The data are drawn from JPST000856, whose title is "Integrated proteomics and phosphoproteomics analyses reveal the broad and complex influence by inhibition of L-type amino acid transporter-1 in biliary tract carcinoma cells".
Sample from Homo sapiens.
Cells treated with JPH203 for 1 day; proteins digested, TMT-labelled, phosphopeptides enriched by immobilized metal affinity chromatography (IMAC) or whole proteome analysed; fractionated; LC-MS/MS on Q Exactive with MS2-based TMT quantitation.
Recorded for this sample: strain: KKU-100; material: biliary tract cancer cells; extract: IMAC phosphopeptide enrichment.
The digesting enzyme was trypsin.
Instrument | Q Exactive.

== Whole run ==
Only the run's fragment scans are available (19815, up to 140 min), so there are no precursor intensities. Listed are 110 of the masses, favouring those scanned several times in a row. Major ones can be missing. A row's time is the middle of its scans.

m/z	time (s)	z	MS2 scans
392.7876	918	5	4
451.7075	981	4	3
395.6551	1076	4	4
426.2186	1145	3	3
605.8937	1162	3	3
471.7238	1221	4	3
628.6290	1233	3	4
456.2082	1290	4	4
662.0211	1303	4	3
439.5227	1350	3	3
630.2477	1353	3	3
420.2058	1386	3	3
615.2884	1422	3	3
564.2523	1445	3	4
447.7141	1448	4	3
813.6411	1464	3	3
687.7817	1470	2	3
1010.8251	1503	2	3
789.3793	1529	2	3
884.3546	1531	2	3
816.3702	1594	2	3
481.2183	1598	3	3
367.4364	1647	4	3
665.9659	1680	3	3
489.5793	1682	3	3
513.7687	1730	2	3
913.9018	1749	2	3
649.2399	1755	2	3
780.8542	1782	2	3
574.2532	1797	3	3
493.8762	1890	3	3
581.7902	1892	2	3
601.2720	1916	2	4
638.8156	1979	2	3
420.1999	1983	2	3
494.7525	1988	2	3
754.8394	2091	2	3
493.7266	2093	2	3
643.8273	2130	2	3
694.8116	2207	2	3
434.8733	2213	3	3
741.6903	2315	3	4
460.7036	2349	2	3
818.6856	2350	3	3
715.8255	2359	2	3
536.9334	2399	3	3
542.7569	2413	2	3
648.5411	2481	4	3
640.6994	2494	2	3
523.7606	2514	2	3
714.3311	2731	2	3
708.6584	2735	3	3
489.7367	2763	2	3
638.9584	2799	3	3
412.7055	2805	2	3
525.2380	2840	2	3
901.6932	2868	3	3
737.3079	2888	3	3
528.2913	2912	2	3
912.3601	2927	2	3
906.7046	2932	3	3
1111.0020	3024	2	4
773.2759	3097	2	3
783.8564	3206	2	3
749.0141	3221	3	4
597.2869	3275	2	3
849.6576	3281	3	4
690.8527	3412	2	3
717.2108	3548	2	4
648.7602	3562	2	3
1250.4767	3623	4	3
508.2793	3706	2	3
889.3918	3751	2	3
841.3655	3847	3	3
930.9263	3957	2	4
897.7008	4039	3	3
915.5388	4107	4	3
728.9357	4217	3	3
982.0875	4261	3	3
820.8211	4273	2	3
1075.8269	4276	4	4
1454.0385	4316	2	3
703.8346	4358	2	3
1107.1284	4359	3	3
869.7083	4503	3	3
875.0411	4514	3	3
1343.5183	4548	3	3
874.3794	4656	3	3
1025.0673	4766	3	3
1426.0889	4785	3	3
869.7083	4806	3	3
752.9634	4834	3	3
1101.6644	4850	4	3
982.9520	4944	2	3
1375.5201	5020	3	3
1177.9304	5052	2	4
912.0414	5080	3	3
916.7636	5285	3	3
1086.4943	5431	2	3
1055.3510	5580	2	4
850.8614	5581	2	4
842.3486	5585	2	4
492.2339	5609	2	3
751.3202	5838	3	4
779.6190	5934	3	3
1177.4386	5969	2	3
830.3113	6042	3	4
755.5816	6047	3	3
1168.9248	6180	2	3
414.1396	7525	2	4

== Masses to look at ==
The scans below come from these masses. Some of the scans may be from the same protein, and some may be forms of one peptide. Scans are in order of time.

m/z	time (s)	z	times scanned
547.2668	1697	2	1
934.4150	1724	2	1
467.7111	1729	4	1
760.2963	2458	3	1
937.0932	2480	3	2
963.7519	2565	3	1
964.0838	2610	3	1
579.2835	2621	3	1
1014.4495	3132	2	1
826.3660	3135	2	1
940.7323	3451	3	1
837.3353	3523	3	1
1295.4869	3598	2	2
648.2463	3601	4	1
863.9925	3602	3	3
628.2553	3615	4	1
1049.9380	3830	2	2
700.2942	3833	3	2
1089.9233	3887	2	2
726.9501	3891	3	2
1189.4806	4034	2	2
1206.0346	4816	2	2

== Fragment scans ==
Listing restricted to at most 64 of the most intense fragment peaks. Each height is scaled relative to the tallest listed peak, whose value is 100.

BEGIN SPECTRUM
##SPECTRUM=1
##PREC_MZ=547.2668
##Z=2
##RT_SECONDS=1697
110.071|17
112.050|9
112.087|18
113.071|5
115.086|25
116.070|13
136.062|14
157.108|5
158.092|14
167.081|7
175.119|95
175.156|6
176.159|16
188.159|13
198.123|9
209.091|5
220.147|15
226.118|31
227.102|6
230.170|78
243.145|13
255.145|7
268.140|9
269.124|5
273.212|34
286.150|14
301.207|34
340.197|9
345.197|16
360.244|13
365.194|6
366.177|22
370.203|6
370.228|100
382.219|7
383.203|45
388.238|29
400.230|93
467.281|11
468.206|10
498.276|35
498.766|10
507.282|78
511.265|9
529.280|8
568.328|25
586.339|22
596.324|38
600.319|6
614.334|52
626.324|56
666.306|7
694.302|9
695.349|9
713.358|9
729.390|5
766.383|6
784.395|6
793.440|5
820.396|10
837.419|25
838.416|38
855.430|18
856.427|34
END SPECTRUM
Peptide: (tmt)-AS(ph)PEPQR (99%)
From: Large proline-rich protein BAG6 (BAG6, P46379)
Assignments: 112.087: immonium R-NH3, 157.108: y1-H2O, 158.092: y1-NH3, 175.119: y1, 198.123: PQ-CO internal, 209.091: PE-H2O internal, 226.118: PQ internal, 227.102: PE internal, 230.170: cleaved tag, 273.212: a1, 286.150: y2-NH3, 301.207: b1, 370.228: b2-H3PO4, 382.219: y3-H2O, 383.203: y3-NH3, 400.230: y3, 467.281: b3-H3PO4, 468.206: b2, 498.276: prec-H3PO4++, 511.265: y4-H2O, 596.324: b4-H3PO4, 626.324: y5, 666.306: a4, 694.302: b4, 695.349: y6-H3PO4

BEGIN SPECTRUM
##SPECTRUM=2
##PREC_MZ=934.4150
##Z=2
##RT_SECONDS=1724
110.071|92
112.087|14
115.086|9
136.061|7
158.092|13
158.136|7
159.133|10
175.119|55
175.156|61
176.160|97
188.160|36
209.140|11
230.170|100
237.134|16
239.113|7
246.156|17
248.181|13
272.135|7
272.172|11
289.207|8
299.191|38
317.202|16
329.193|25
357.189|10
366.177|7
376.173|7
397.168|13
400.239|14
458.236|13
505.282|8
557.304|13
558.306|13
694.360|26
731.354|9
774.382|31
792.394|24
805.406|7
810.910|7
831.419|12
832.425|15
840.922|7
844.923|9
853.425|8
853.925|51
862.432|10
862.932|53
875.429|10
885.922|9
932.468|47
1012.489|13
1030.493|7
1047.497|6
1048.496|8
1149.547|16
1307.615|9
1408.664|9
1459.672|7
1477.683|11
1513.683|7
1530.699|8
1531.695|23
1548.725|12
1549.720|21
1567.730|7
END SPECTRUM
Peptide: (tmt)-STSATDT(ph)HHVEM(ox)AR (85%); alternatively (tmt)-S(ph)TSATDTHHVEM(ox)AR (5%)
From: Branched-chain alpha-ketoacid dehydrogenase kinase (BCKDK, O14874)
Assignments (top candidate): 110.071: immonium H, 112.087: immonium R-NH3, 158.092: y1-NH3, 175.119: y1, 230.170: cleaved tag, 246.156: y2, 289.207: a1, 317.202: b1, 329.193: y3-CH4SO, 366.177: HVE internal, 400.239: b2-H2O, 458.236: y4-CH4SO, 505.282: b3, 557.304: y5-CH4SO, 558.306: b4-H2O, 694.360: y6-CH4SO, 774.382: b6-H2O, 792.394: b6, 831.419: y7-CH4SO, 875.429: b7-H3PO4, 1012.489: b8-H3PO4, 1149.547: b9-H3PO4

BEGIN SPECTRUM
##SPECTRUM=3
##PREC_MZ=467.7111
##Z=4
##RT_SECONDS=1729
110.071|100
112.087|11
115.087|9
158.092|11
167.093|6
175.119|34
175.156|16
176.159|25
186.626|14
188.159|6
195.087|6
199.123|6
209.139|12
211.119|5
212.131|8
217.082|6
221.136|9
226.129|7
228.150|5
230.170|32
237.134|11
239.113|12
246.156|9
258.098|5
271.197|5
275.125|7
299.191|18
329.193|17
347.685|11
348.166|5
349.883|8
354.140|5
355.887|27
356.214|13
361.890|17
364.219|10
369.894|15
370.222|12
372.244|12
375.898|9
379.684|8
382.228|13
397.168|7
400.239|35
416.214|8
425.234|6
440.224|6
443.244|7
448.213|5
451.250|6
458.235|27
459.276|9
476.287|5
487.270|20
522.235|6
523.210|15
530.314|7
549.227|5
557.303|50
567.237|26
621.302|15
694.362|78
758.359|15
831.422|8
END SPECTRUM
Peptide: (tmt)-S(ph)TSATDTHHVEM(ox)AR (95%)
From: Branched-chain alpha-ketoacid dehydrogenase kinase (BCKDK, O14874)
Assignments: 110.071: immonium H, 112.087: immonium R-NH3, 158.092: y1-NH3, 175.119: y1, 230.170: cleaved tag, 246.156: y2, 329.193: y3-CH4SO, 347.685: y6-CH4SO++, 354.140: DTH internal, 379.684: y6++, 397.168: b1, 400.239: b2-H3PO4, 416.214: y7-CH4SO++, 448.213: y7++, 458.235: y4-CH4SO, 487.270: b3-H3PO4, 522.235: y4, 557.303: y5-CH4SO, 567.237: b3-H2O, 621.302: y5, 694.362: y6-CH4SO, 758.359: y6, 831.422: y7-CH4SO

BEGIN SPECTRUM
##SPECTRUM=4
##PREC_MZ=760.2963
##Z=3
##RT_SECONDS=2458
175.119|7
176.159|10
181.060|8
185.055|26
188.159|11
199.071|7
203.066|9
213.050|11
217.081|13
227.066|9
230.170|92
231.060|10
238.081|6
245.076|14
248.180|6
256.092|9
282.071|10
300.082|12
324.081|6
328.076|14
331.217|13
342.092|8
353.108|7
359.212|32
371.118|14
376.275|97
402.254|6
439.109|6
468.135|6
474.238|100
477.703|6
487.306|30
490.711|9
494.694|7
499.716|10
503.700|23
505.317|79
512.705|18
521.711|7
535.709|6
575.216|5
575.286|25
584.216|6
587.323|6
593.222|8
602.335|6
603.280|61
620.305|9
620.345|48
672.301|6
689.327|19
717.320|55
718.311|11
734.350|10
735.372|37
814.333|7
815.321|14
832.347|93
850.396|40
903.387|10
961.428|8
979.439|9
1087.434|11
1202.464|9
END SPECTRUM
Peptide: (tmt)-EDENDAS(ph)DDEDDDEK(tmt) (99%)
From: PAX3- and PAX7-binding protein 1 (PAXBP1, Q9Y5B6)
Assignments: 203.066: DD-CO internal, 217.081: DE-CO internal, 227.066: DE-H2O internal, 230.170: cleaved tag, 231.060: DD internal, 245.076: DE internal, 331.217: a1, 359.212: b1, 376.275: y1, 474.238: b2, 487.306: y2-H2O, 505.317: y2, 575.286: a3, 602.335: y3-H2O, 603.280: b3, 620.345: y3, 689.327: a4, 717.320: b4, 735.372: y4, 814.333: b5-H2O, 815.321: b5-NH3, 832.347: b5, 850.396: y5, 903.387: b6, 961.428: y6-H2O, 979.439: y6, 1087.434: b8-H3PO4, 1202.464: b9-H3PO4

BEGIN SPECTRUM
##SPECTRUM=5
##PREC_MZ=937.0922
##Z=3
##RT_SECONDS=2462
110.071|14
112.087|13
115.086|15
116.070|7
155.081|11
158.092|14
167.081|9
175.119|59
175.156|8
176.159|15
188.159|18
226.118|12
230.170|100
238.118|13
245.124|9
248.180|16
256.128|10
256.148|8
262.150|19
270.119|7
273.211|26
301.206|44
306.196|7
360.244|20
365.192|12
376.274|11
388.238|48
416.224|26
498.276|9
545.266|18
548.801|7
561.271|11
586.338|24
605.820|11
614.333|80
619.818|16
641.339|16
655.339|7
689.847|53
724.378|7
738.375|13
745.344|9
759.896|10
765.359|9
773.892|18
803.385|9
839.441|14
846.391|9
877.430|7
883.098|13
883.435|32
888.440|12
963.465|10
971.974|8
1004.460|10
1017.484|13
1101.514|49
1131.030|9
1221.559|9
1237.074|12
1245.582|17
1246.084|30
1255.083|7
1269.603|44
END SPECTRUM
Peptide: (tmt)-ASPEPQRENAS(ph)PAPGTTAEEAM(ox)SR (99%)
From: Large proline-rich protein BAG6 (BAG6, P46379)
Assignments: 112.087: immonium R-NH3, 158.092: y1-NH3, 175.119: y1, 226.118: APG internal, 230.170: cleaved tag, 238.118: PGT-H2O internal, 245.124: y2-NH3, 256.128: PGT internal, 262.150: y2, 273.211: a1, 301.206: b1, 360.244: a2, 388.238: b2, 416.224: y4-CH4SO, 498.276: b7++, 545.266: y5-CH4SO, 586.338: a4, 614.333: b4, 619.818: b9++, 655.339: b10++, 689.847: b11-H3PO4++, 738.375: b12-H3PO4++, 745.344: y7-CH4SO, 773.892: b13-H3PO4++, 839.441: b6, 846.391: y8-CH4SO, 1004.460: y10-CH4SO, 1101.514: y11-CH4SO, 1269.603: y13-CH4SO

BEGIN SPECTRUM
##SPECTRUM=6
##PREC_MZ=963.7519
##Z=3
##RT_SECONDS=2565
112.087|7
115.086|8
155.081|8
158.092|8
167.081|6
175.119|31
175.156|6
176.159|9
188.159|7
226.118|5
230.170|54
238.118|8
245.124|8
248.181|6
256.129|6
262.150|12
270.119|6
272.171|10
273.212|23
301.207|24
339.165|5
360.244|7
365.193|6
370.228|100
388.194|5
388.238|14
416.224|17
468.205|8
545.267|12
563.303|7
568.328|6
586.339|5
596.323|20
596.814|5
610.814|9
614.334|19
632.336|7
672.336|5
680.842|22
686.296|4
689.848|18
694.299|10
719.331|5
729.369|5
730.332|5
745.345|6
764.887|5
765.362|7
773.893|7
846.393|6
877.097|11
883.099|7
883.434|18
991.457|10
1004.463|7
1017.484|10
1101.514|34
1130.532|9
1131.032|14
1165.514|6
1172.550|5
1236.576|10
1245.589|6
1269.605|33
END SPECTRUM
Peptide: (tmt)-AS(ph)PEPQRENASPAPGTT(ph)AEEAM(ox)SR (40%); alternatively (tmt)-AS(ph)PEPQRENASPAPGT(ph)TAEEAM(ox)SR (40%); alternatively (tmt)-AS(ph)PEPQRENAS(ph)PAPGTTAEEAM(ox)SR (5%)
From: Large proline-rich protein BAG6 (BAG6, P46379)
Assignments (top candidate): 112.087: immonium R-NH3, 158.092: y1-NH3, 175.119: y1, 226.118: APG internal, 230.170: cleaved tag, 238.118: ASP-H2O internal, 245.124: y2-NH3, 256.129: ASP internal, 262.150: y2, 273.212: a1, 301.207: b1, 370.228: b2-H3PO4, 416.224: y4-CH4SO, 468.205: b2, 545.267: y5-CH4SO, 596.323: b4-H3PO4, 610.814: b9-H3PO4++, 689.848: b11-H3PO4++, 694.299: b4, 745.345: y7-CH4SO, 773.893: b13-H3PO4++

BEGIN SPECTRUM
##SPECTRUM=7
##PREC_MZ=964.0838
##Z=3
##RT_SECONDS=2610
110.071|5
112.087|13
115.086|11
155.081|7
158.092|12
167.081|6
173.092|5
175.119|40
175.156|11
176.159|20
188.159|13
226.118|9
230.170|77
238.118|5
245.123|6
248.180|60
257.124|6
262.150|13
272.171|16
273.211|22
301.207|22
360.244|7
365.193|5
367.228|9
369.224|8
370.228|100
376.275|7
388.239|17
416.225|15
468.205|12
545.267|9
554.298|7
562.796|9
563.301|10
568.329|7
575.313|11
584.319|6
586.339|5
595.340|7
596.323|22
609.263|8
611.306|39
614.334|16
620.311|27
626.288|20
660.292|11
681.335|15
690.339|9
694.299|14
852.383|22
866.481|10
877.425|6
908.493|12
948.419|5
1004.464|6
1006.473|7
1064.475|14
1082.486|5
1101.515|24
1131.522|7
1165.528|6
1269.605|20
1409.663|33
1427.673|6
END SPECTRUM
Peptide: (tmt)-AS(ph)PEPQRENAS(ph)PAPGTTAEEAM(ox)SR at M+1 (65%); alternatively (tmt)-ASPEPQREN(deam)AS(ph)PAPGT(ph)TAEEAM(ox)SR (10%); alternatively (tmt)-AS(ph)PEPQRENASPAPGTT(ph)AEEAM(ox)SR at M+1 (5%)
From: Large proline-rich protein BAG6 (BAG6, P46379)
Assignments (top candidate): 112.087: immonium R-NH3, 158.092: y1-NH3, 175.119: y1, 226.118: APG internal, 230.170: cleaved tag, 245.123: y2-NH3, 262.150: y2, 273.211: a1, 301.207: b1, 370.228: b2-H3PO4, 416.225: y4-CH4SO, 468.205: b2, 545.267: y5-CH4SO, 596.323: b4-H3PO4, 609.263: y5, 694.299: b4, 1004.464: y10-CH4SO, 1101.515: y11-CH4SO, 1269.605: y13-CH4SO

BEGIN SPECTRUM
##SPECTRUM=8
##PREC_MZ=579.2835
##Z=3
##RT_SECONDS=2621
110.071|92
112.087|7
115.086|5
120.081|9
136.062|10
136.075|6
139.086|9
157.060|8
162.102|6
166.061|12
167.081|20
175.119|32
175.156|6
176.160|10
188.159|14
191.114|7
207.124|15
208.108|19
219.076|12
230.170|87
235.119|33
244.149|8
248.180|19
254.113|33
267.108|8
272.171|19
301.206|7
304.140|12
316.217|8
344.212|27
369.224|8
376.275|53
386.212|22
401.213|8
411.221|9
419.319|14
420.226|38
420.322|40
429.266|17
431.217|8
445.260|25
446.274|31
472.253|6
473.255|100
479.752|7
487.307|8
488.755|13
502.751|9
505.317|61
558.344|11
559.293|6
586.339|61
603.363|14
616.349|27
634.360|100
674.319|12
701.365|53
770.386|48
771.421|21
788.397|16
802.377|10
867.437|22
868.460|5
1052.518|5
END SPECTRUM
Peptide: (tmt)-NELDS(ph)PHEEK(tmt) (99%)
From: tRNA methyltransferase 10 homolog A (TRMT10A, Q8TBZ6)
Assignments: 110.071: immonium H, 207.124: PH-CO internal, 230.170: cleaved tag, 235.119: PH internal, 267.108: HE internal, 316.217: a1, 344.212: b1, 376.275: y1, 386.212: y4++, 445.260: a2, 473.255: b2, 487.307: y2-H2O, 502.751: b7-H3PO4++, 505.317: y2, 558.344: a3, 586.339: b3, 616.349: y3-H2O, 634.360: y3, 701.365: b4, 770.386: b5-H3PO4, 771.421: y4, 867.437: b6-H3PO4, 1052.518: y7-H3PO4

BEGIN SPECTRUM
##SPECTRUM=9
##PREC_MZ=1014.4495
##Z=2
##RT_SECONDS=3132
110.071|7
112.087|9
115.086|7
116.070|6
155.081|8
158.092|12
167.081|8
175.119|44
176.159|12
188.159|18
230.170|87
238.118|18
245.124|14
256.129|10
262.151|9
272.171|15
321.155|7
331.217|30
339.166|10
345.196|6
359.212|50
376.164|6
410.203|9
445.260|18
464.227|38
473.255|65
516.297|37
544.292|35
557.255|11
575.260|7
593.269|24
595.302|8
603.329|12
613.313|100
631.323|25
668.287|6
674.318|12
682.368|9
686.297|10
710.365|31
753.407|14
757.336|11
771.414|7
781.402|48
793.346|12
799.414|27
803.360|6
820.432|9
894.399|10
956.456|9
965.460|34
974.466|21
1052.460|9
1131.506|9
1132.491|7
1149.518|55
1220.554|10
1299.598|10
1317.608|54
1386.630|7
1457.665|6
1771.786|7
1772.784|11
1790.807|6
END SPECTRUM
Peptide: (tmt)-ENAS(ph)PAPGTTAEEAMSR (99%)
From: Large proline-rich protein BAG6 (BAG6, P46379)
Assignments: 112.087: immonium R-NH3, 155.081: PG internal, 158.092: y1-NH3, 175.119: y1, 230.170: cleaved tag, 238.118: PGT-H2O internal, 245.124: y2-NH3, 256.129: PGT internal, 262.151: y2, 331.217: a1, 359.212: b1, 376.164: y3-NH3, 445.260: a2, 464.227: y4, 473.255: b2, 516.297: a3, 544.292: b3, 557.255: PGTTAE internal, 575.260: y11++, 593.269: y5, 613.313: b4-H3PO4, 710.365: b5-H3PO4, 781.402: b6-H3PO4, 793.346: y7, 894.399: y8, 965.460: prec-H3PO4++, 1052.460: y10, 1131.506: y11-H2O, 1132.491: y11-NH3, 1149.518: y11, 1220.554: y12, 1299.598: y13-H2O, 1317.608: y13, 1386.630: y14-H3PO4, 1457.665: y15-H3PO4

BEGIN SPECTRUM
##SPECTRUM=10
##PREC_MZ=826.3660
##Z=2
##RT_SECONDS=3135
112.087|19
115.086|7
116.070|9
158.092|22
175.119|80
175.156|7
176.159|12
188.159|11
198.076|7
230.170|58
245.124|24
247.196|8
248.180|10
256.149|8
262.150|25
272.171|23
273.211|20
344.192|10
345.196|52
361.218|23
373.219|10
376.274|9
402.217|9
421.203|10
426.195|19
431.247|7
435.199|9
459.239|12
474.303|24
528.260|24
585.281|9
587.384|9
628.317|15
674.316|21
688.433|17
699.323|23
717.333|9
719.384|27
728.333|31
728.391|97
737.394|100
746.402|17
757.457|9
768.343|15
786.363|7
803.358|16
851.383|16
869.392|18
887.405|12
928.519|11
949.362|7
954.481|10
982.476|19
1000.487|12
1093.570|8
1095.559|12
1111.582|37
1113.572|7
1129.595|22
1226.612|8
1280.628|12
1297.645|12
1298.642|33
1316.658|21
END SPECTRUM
Peptide: (tmt)-DGGS(ph)GNS(ph)TIIVSR (90%); alternatively (tmt)-DGGS(ph)GNST(ph)IIVSR (10%)
From: E3 ubiquitin-protein ligase HUWE1 (HUWE1, Q7Z6Z7)
Assignments (top candidate): 112.087: immonium R-NH3, 158.092: y1-NH3, 175.119: y1, 230.170: cleaved tag, 245.124: y2-NH3, 262.150: y2, 344.192: y3-NH3, 345.196: b1, 361.218: y3, 402.217: b2, 431.247: a3, 459.239: b3, 474.303: y4, 528.260: b4-H3PO4, 585.281: b5-H3PO4, 587.384: y5, 688.433: y6, 699.323: b6-H3PO4, 757.457: y7-H3PO4, 928.519: y9-H3PO4

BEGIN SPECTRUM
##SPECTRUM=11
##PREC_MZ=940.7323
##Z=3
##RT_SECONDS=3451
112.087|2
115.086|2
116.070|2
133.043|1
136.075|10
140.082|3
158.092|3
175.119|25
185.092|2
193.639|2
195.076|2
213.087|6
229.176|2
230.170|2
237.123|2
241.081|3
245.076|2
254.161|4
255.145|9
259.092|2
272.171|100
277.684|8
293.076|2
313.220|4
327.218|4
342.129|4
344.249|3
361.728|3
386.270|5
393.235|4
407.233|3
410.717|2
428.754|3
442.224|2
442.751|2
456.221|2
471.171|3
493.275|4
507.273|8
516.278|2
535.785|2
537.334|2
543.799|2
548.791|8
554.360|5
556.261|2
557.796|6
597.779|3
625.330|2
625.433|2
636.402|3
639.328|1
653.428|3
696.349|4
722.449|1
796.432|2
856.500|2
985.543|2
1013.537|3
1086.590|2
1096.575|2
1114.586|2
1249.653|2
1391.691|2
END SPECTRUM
Peptide: (tmt)-RVS(ph)VC(cam)AETYNPDEEEEDTDPR (99%)
From: cAMP-dependent protein kinase type II-alpha regulatory subunit (PRKAR2A, P13861)
Assignments: 112.087: immonium R-NH3, 133.043: immonium C(cam), 136.075: immonium Y, 158.092: y1-NH3, 175.119: y1, 185.092: PD-CO internal, 193.639: b1++, 213.087: PD internal, 230.170: cleaved tag, 241.081: EE-H2O internal, 245.076: DE internal, 254.161: y2-H2O, 255.145: y2-NH3, 259.092: EE internal, 272.171: y2, 277.684: b3-H3PO4++, 327.218: b4-H3PO4++, 342.129: PDE internal, 386.270: b1, 407.233: b5-H3PO4++, 442.751: b6-H3PO4++, 456.221: b5++, 471.171: PDEE internal, 507.273: b7-H3PO4++, 554.360: b3-H3PO4, 556.261: b7++, 557.796: b8-H3PO4++, 597.779: b8-H2O++, 639.328: b9-H3PO4++, 653.428: b4-H3PO4, 696.349: b10-H3PO4++, 1013.537: b7-H3PO4, 1114.586: b8-H3PO4, 1391.691: b10-H3PO4

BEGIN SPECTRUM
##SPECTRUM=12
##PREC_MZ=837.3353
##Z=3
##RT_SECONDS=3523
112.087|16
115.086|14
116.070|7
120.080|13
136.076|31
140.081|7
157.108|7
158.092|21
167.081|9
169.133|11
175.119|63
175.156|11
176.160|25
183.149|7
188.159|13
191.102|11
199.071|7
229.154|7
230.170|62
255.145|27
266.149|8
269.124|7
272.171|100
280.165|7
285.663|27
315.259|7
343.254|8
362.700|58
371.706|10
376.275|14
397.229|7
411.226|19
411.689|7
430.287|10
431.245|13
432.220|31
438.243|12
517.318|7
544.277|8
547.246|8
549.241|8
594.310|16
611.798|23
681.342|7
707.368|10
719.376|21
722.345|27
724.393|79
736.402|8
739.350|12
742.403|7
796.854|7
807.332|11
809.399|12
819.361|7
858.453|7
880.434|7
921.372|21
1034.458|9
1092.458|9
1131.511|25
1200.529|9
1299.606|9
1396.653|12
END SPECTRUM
Peptide: (tmt)-LSSSDRYS(ph)DAS(ph)DDSFSEPR (90%)
From: CTP synthase 2 (CTPS2, Q9NRF8)
Assignments: 112.087: immonium R-NH3, 120.080: immonium F, 136.076: immonium Y, 157.108: y1-H2O, 158.092: y1-NH3, 175.119: y1, 230.170: cleaved tag, 255.145: y2-NH3, 272.171: y2, 315.259: a1, 343.254: b1, 430.287: b2, 438.243: b6++, 517.318: b3, 611.798: b9-H3PO4++, 719.376: b5, 722.345: y6, 819.361: y7-H2O, 858.453: b6-NH3, 1092.458: y10-H3PO4

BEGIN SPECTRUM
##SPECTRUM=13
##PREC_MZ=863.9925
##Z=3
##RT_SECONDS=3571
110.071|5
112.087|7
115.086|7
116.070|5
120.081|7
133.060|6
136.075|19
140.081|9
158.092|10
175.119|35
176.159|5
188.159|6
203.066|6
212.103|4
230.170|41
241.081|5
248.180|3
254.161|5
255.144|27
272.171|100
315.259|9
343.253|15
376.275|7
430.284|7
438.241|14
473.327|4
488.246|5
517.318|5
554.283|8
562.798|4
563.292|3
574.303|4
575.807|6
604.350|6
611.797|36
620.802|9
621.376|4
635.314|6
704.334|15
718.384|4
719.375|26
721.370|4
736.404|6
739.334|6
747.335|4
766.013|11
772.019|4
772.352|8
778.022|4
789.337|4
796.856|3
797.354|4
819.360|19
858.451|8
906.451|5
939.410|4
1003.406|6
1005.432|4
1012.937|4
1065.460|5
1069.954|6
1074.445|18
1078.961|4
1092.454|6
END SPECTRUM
Compared with scan 12, the neutral mass is about 79.97 Da heavier. Shared peaks include that scan's b1, b2, b3, b5, b6++, y1 and y2.
Peptide: (tmt)-LSSSDRYS(ph)DAS(ph)DDS(ph)FSEPR (95%)
From: CTP synthase 2 (CTPS2, Q9NRF8)
Assignments: 112.087: immonium R-NH3, 120.081: immonium F, 136.075: immonium Y, 158.092: y1-NH3, 175.119: y1, 203.066: SD internal, 230.170: cleaved tag, 254.161: y2-H2O, 255.144: y2-NH3, 272.171: y2, 315.259: a1, 343.253: b1, 430.284: b2, 438.241: b6++, 488.246: y4, 517.318: b3, 554.283: b8-H3PO4++, 604.350: b4, 611.797: b9-H3PO4++, 635.314: y5, 704.334: y6-H3PO4, 719.375: b5, 819.360: y7-H3PO4, 858.451: b6-NH3

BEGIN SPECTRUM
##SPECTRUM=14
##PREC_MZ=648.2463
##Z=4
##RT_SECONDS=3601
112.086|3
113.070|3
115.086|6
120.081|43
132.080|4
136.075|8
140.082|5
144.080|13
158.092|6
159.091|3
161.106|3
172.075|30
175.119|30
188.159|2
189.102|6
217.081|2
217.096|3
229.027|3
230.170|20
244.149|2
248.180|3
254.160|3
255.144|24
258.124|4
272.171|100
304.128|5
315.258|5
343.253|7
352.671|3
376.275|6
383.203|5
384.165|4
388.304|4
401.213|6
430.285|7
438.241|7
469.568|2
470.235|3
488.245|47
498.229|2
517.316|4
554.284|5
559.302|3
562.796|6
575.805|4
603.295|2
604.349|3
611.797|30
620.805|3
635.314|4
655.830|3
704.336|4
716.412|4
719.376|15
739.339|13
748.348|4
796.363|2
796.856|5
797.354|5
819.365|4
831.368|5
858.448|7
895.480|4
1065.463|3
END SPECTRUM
Same neutral mass as scan 13, at another charge. The peaks in common include scan 13's b3, b4, b5, b6++, y1, y2, y4 and y5.
Peptide: (tmt)-LSSSDRYS(ph)DAS(ph)DDS(ph)FSEPR (95%)
From: CTP synthase 2 (CTPS2, Q9NRF8)
Assignments: 112.086: immonium R-NH3, 120.081: immonium F, 136.075: immonium Y, 158.092: y1-NH3, 175.119: y1, 217.081: SE internal, 230.170: cleaved tag, 254.160: y2-H2O, 255.144: y2-NH3, 272.171: y2, 315.258: a1, 343.253: b1, 352.671: y6-H3PO4++, 383.203: y3-H2O, 401.213: y3, 430.285: b2, 438.241: b6++, 470.235: y4-H2O, 488.245: y4, 517.316: b3, 554.284: b8-H3PO4++, 604.349: b4, 611.797: b9-H3PO4++, 635.314: y5, 704.336: y6-H3PO4, 719.376: b5, 819.365: y7-H3PO4, 858.448: b6-NH3

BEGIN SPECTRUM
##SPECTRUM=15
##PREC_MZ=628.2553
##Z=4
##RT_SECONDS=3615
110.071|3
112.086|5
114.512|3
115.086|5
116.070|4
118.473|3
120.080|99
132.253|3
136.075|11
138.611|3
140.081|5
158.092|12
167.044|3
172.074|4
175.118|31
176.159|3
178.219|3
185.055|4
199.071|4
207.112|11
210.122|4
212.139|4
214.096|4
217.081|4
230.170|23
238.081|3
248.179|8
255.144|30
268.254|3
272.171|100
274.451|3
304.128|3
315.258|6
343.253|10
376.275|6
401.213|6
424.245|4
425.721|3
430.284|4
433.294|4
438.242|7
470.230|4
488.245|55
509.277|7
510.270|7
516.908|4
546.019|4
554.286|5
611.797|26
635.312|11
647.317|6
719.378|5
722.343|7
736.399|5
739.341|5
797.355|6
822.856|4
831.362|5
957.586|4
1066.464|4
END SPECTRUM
The same neutral mass as scan 12, at another charge, but 2 min later. The peaks in common include scan 12's b1, b2, b5, b6++, y1, y2 and y6.
Peptide: (tmt)-LSSSDRYS(ph)DAS(ph)DDSFSEPR (90%)
From: CTP synthase 2 (CTPS2, Q9NRF8)
Assignments: 112.086: immonium R-NH3, 120.080: immonium F, 136.075: immonium Y, 158.092: y1-NH3, 175.118: y1, 199.071: SE-H2O internal, 217.081: SE internal, 230.170: cleaved tag, 255.144: y2-NH3, 272.171: y2, 315.258: a1, 343.253: b1, 401.213: y3, 430.284: b2, 438.242: b6++, 470.230: y4-H2O, 488.245: y4, 554.286: b8-H3PO4++, 611.797: b9-H3PO4++, 635.312: y5, 647.317: b10-H3PO4++, 719.378: b5, 722.343: y6

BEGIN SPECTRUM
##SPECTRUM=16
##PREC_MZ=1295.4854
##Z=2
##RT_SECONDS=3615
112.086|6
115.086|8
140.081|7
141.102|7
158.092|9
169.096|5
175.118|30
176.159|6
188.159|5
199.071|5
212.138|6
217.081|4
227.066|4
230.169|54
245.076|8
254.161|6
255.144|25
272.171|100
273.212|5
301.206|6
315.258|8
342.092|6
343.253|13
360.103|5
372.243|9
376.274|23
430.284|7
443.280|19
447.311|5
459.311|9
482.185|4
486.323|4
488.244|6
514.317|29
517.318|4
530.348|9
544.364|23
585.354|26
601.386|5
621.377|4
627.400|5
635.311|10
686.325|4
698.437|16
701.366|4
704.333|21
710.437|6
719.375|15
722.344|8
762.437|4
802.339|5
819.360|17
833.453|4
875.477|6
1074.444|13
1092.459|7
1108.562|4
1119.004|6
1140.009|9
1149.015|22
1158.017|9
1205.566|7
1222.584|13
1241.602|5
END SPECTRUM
The same neutral mass as scan 14, at another charge and at about the same time. Recurring here: that scan's b1, b2, b3, b5, y1, y2, y4 and y5.
Peptide: (tmt)-LSSSDRYS(ph)DAS(ph)DDS(ph)FSEPR (65%); alternatively (tmt)-LSSSDRY(ph)S(ph)DASDDS(ph)FSEPR (30%)
From: CTP synthase 2 (CTPS2, Q9NRF8)
Assignments (top candidate): 112.086: immonium R-NH3, 158.092: y1-NH3, 175.118: y1, 230.169: cleaved tag, 254.161: y2-H2O, 255.144: y2-NH3, 272.171: y2, 315.258: a1, 343.253: b1, 430.284: b2, 488.244: y4, 517.318: b3, 635.311: y5, 701.366: b5-H2O, 704.333: y6-H3PO4, 719.375: b5, 819.360: y7-H3PO4, 875.477: b6, 1222.584: b9-H3PO4

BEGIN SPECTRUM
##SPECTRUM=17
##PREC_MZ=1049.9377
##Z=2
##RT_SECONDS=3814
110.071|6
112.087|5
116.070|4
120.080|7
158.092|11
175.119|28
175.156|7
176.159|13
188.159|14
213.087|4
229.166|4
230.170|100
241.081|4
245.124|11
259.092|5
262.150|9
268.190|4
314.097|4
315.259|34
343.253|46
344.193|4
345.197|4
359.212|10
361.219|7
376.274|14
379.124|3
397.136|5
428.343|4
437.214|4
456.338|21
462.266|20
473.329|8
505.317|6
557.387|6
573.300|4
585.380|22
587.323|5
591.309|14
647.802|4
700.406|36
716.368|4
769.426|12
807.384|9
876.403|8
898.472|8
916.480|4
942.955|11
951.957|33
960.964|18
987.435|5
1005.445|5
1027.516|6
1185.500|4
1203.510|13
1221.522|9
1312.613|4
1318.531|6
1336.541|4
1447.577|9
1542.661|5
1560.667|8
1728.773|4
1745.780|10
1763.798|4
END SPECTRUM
Peptide: (tmt)-LLEDS(ph)EES(ph)SEETVSR (95%)
From: Pre-mRNA-splicing factor ATP-dependent RNA helicase DHX16 (DHX16, O60231)
Assignments: 112.087: immonium R-NH3, 158.092: y1-NH3, 175.119: y1, 230.170: cleaved tag, 241.081: EE-H2O internal, 245.124: y2-NH3, 259.092: EE internal, 262.150: y2, 315.259: a1, 343.253: b1, 344.193: y3-NH3, 361.219: y3, 428.343: a2, 456.338: b2, 462.266: y4, 557.387: a3, 573.300: y5-H2O, 585.380: b3, 591.309: y5, 700.406: b4, 769.426: b5-H3PO4, 807.384: y7, 876.403: y8-H3PO4, 898.472: b6-H3PO4, 1005.445: y9-H3PO4, 1027.516: b7-H3PO4

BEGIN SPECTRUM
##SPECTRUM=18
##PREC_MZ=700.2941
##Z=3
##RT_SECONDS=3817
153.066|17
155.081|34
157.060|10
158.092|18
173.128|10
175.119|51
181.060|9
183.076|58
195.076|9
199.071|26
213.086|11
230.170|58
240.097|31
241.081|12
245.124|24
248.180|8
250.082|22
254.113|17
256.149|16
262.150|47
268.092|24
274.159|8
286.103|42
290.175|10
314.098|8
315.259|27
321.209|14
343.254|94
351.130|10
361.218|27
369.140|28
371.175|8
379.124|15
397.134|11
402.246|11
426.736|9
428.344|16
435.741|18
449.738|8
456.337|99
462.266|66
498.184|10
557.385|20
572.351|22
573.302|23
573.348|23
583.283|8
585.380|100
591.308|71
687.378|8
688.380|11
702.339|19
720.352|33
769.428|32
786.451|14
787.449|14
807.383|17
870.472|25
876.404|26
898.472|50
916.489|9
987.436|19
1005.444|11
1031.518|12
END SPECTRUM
The same neutral mass as scan 17, in a different charge state and at about the same time. Shared peaks include scan 17's b2, b3, y1, y2, y3, y4, y5 and y7.
Peptide: (tmt)-LLEDS(ph)EES(ph)SEETVSR (95%)
From: Pre-mRNA-splicing factor ATP-dependent RNA helicase DHX16 (DHX16, O60231)
Assignments: 158.092: y1-NH3, 175.119: y1, 230.170: cleaved tag, 245.124: y2-NH3, 262.150: y2, 315.259: a1, 343.254: b1, 361.218: y3, 428.344: a2, 456.337: b2, 462.266: y4, 557.385: a3, 573.302: y5-H2O, 585.380: b3, 591.308: y5, 702.339: y6-H2O, 720.352: y6, 769.428: b5-H3PO4, 807.383: y7, 876.404: y8-H3PO4, 898.472: b6-H3PO4, 1005.444: y9-H3PO4

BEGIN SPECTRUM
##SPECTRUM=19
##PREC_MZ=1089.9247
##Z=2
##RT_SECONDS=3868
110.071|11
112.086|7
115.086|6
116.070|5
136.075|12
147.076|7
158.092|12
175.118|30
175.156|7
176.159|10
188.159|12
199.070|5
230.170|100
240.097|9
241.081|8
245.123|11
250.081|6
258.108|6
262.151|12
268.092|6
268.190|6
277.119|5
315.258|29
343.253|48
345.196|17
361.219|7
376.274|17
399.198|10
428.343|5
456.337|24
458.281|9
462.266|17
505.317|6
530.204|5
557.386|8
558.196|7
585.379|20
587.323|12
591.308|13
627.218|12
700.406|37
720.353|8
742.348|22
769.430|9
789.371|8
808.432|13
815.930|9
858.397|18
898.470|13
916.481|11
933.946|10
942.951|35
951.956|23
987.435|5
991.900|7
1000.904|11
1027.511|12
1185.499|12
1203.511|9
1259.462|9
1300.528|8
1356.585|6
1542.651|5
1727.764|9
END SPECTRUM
Peptide: unidentified

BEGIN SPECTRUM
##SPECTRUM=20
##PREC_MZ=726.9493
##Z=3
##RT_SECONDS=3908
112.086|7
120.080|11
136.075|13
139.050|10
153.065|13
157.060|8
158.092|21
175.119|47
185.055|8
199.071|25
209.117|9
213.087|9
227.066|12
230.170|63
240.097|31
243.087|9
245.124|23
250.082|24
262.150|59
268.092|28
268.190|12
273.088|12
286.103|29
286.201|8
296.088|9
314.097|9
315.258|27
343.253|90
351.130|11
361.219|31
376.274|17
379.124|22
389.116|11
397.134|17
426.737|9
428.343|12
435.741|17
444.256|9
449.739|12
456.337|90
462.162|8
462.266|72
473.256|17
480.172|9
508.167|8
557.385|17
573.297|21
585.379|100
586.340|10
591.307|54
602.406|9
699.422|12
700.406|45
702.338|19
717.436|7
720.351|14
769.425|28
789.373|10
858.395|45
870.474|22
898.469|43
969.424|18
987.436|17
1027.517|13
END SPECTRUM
Relative to scan 17, this peptide measures about 79.97 Da heavier. Shared peaks include that scan's b2, b3, b4, y1, y2, y3, y4 and y5.
Peptide: (tmt)-LLEDS(ph)EES(ph)S(ph)EETVSR (98%)
From: Pre-mRNA-splicing factor ATP-dependent RNA helicase DHX16 (DHX16, O60231)
Assignments: 112.086: immonium R-NH3, 158.092: y1-NH3, 175.119: y1, 230.170: cleaved tag, 245.124: y2-NH3, 262.150: y2, 315.258: a1, 343.253: b1, 361.219: y3, 428.343: a2, 444.256: y4-H2O, 456.337: b2, 462.266: y4, 557.385: a3, 573.297: y5-H2O, 585.379: b3, 591.307: y5, 700.406: b4, 702.338: y6-H2O, 720.351: y6, 769.425: b5-H3PO4, 789.373: y7-H3PO4, 898.469: b6-H3PO4, 1027.517: b7-H3PO4

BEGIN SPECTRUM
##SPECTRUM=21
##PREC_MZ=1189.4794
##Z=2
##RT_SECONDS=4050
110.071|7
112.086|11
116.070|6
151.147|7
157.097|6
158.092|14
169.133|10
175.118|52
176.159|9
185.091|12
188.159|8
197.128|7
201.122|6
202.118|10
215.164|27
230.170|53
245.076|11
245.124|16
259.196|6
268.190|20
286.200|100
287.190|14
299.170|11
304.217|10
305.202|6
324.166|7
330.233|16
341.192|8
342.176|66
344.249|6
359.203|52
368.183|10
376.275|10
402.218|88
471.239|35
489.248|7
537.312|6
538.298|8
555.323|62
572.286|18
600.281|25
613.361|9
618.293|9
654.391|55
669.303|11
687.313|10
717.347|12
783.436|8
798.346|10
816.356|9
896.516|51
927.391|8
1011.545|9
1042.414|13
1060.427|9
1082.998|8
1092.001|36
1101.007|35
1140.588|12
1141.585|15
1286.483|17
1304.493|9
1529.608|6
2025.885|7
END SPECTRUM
Peptide: (tmt)-GDS(ph)ES(ph)EEDEDLEVPVPSR (99%)
From: cAMP-dependent protein kinase type II-alpha regulatory subunit (PRKAR2A, P13861)
Assignments: 112.086: immonium R-NH3, 157.097: PS-CO internal, 158.092: y1-NH3, 169.133: VP-CO internal, 175.118: y1, 185.091: PS internal, 197.128: VP internal, 230.170: cleaved tag, 245.076: ED internal, 245.124: y2-NH3, 259.196: a1, 287.190: b1, 341.192: y3-H2O, 342.176: y3-NH3, 359.203: y3, 402.218: b2, 471.239: b3-H3PO4, 537.312: y5-H2O, 538.298: y5-NH3, 555.323: y5, 600.281: b4-H3PO4, 654.391: y6, 783.436: y7, 896.516: y8, 1011.545: y9, 1140.588: y10, 1141.585: y10 isotope

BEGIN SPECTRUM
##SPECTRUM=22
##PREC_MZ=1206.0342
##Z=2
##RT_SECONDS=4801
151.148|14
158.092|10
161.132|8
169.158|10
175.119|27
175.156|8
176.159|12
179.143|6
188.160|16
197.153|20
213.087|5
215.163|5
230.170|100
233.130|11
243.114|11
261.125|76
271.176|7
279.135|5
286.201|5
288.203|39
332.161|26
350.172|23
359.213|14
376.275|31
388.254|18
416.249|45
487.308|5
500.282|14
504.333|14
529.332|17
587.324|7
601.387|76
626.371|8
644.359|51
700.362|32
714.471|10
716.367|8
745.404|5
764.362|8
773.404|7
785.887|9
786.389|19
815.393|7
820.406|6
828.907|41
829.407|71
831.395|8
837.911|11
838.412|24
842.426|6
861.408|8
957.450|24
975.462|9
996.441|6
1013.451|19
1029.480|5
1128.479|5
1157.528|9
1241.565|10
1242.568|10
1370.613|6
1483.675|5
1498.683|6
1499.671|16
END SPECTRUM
Peptide: not identified

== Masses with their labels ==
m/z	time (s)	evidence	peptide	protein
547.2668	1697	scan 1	(tmt)-AS(ph)PEPQR	BAG6
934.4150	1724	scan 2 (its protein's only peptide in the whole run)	(tmt)-STSATDT(ph)HHVEM(ox)AR (site uncertain)	BCKDK (rests on one peptide)
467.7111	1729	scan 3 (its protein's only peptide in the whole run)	(tmt)-S(ph)TSATDTHHVEM(ox)AR	BCKDK (rests on one peptide)
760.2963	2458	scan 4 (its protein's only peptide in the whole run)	(tmt)-EDENDAS(ph)DDEDDDEK(tmt)	PAXBP1 (rests on one peptide)
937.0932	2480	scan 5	(tmt)-ASPEPQRENAS(ph)PAPGTTAEEAM(ox)SR	BAG6
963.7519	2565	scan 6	(tmt)-AS(ph)PEPQRENASPAPGTT(ph)AEEAM(ox)SR (site uncertain)	BAG6
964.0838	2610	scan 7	(tmt)-AS(ph)PEPQRENAS(ph)PAPGTTAEEAM(ox)SR at M+1 (modification uncertain)	BAG6
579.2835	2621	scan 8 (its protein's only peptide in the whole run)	(tmt)-NELDS(ph)PHEEK(tmt)	TRMT10A (rests on one peptide)
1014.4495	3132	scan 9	(tmt)-ENAS(ph)PAPGTTAEEAMSR	BAG6
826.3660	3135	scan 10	(tmt)-DGGS(ph)GNS(ph)TIIVSR (site uncertain)	HUWE1
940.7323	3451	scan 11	(tmt)-RVS(ph)VC(cam)AETYNPDEEEEDTDPR	PRKAR2A
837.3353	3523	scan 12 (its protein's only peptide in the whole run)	(tmt)-LSSSDRYS(ph)DAS(ph)DDSFSEPR	CTPS2 (rests on one peptide)
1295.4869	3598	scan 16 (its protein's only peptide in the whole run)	(tmt)-LSSSDRYS(ph)DAS(ph)DDS(ph)FSEPR (site uncertain)	CTPS2 (rests on one peptide)
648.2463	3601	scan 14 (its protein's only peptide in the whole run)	(tmt)-LSSSDRYS(ph)DAS(ph)DDS(ph)FSEPR	CTPS2 (rests on one peptide)
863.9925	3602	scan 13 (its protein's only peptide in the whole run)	(tmt)-LSSSDRYS(ph)DAS(ph)DDS(ph)FSEPR	CTPS2 (rests on one peptide)
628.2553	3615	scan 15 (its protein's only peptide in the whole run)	(tmt)-LSSSDRYS(ph)DAS(ph)DDSFSEPR	CTPS2 (rests on one peptide)
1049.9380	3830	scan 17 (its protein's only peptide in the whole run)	(tmt)-LLEDS(ph)EES(ph)SEETVSR	DHX16 (rests on one peptide)
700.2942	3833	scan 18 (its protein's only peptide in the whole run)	(tmt)-LLEDS(ph)EES(ph)SEETVSR	DHX16 (rests on one peptide)
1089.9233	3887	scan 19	unlabelled	-
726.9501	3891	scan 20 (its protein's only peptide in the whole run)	(tmt)-LLEDS(ph)EES(ph)S(ph)EETVSR	DHX16 (rests on one peptide)
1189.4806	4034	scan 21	(tmt)-GDS(ph)ES(ph)EEDEDLEVPVPSR	PRKAR2A
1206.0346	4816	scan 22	unlabelled	-

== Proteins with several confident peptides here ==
- Scans 1, 5, 6, 7 and 9: 3 peptides of Large proline-rich protein BAG6 (BAG6, P46379). These scans cover residues 963-986 of its 1132 residues.
- Scans 11 and 21: 2 peptides of cAMP-dependent protein kinase type II-alpha regulatory subunit (PRKAR2A, P13861). These scans cover residues 76-93 and 97-117 of its 404 residues.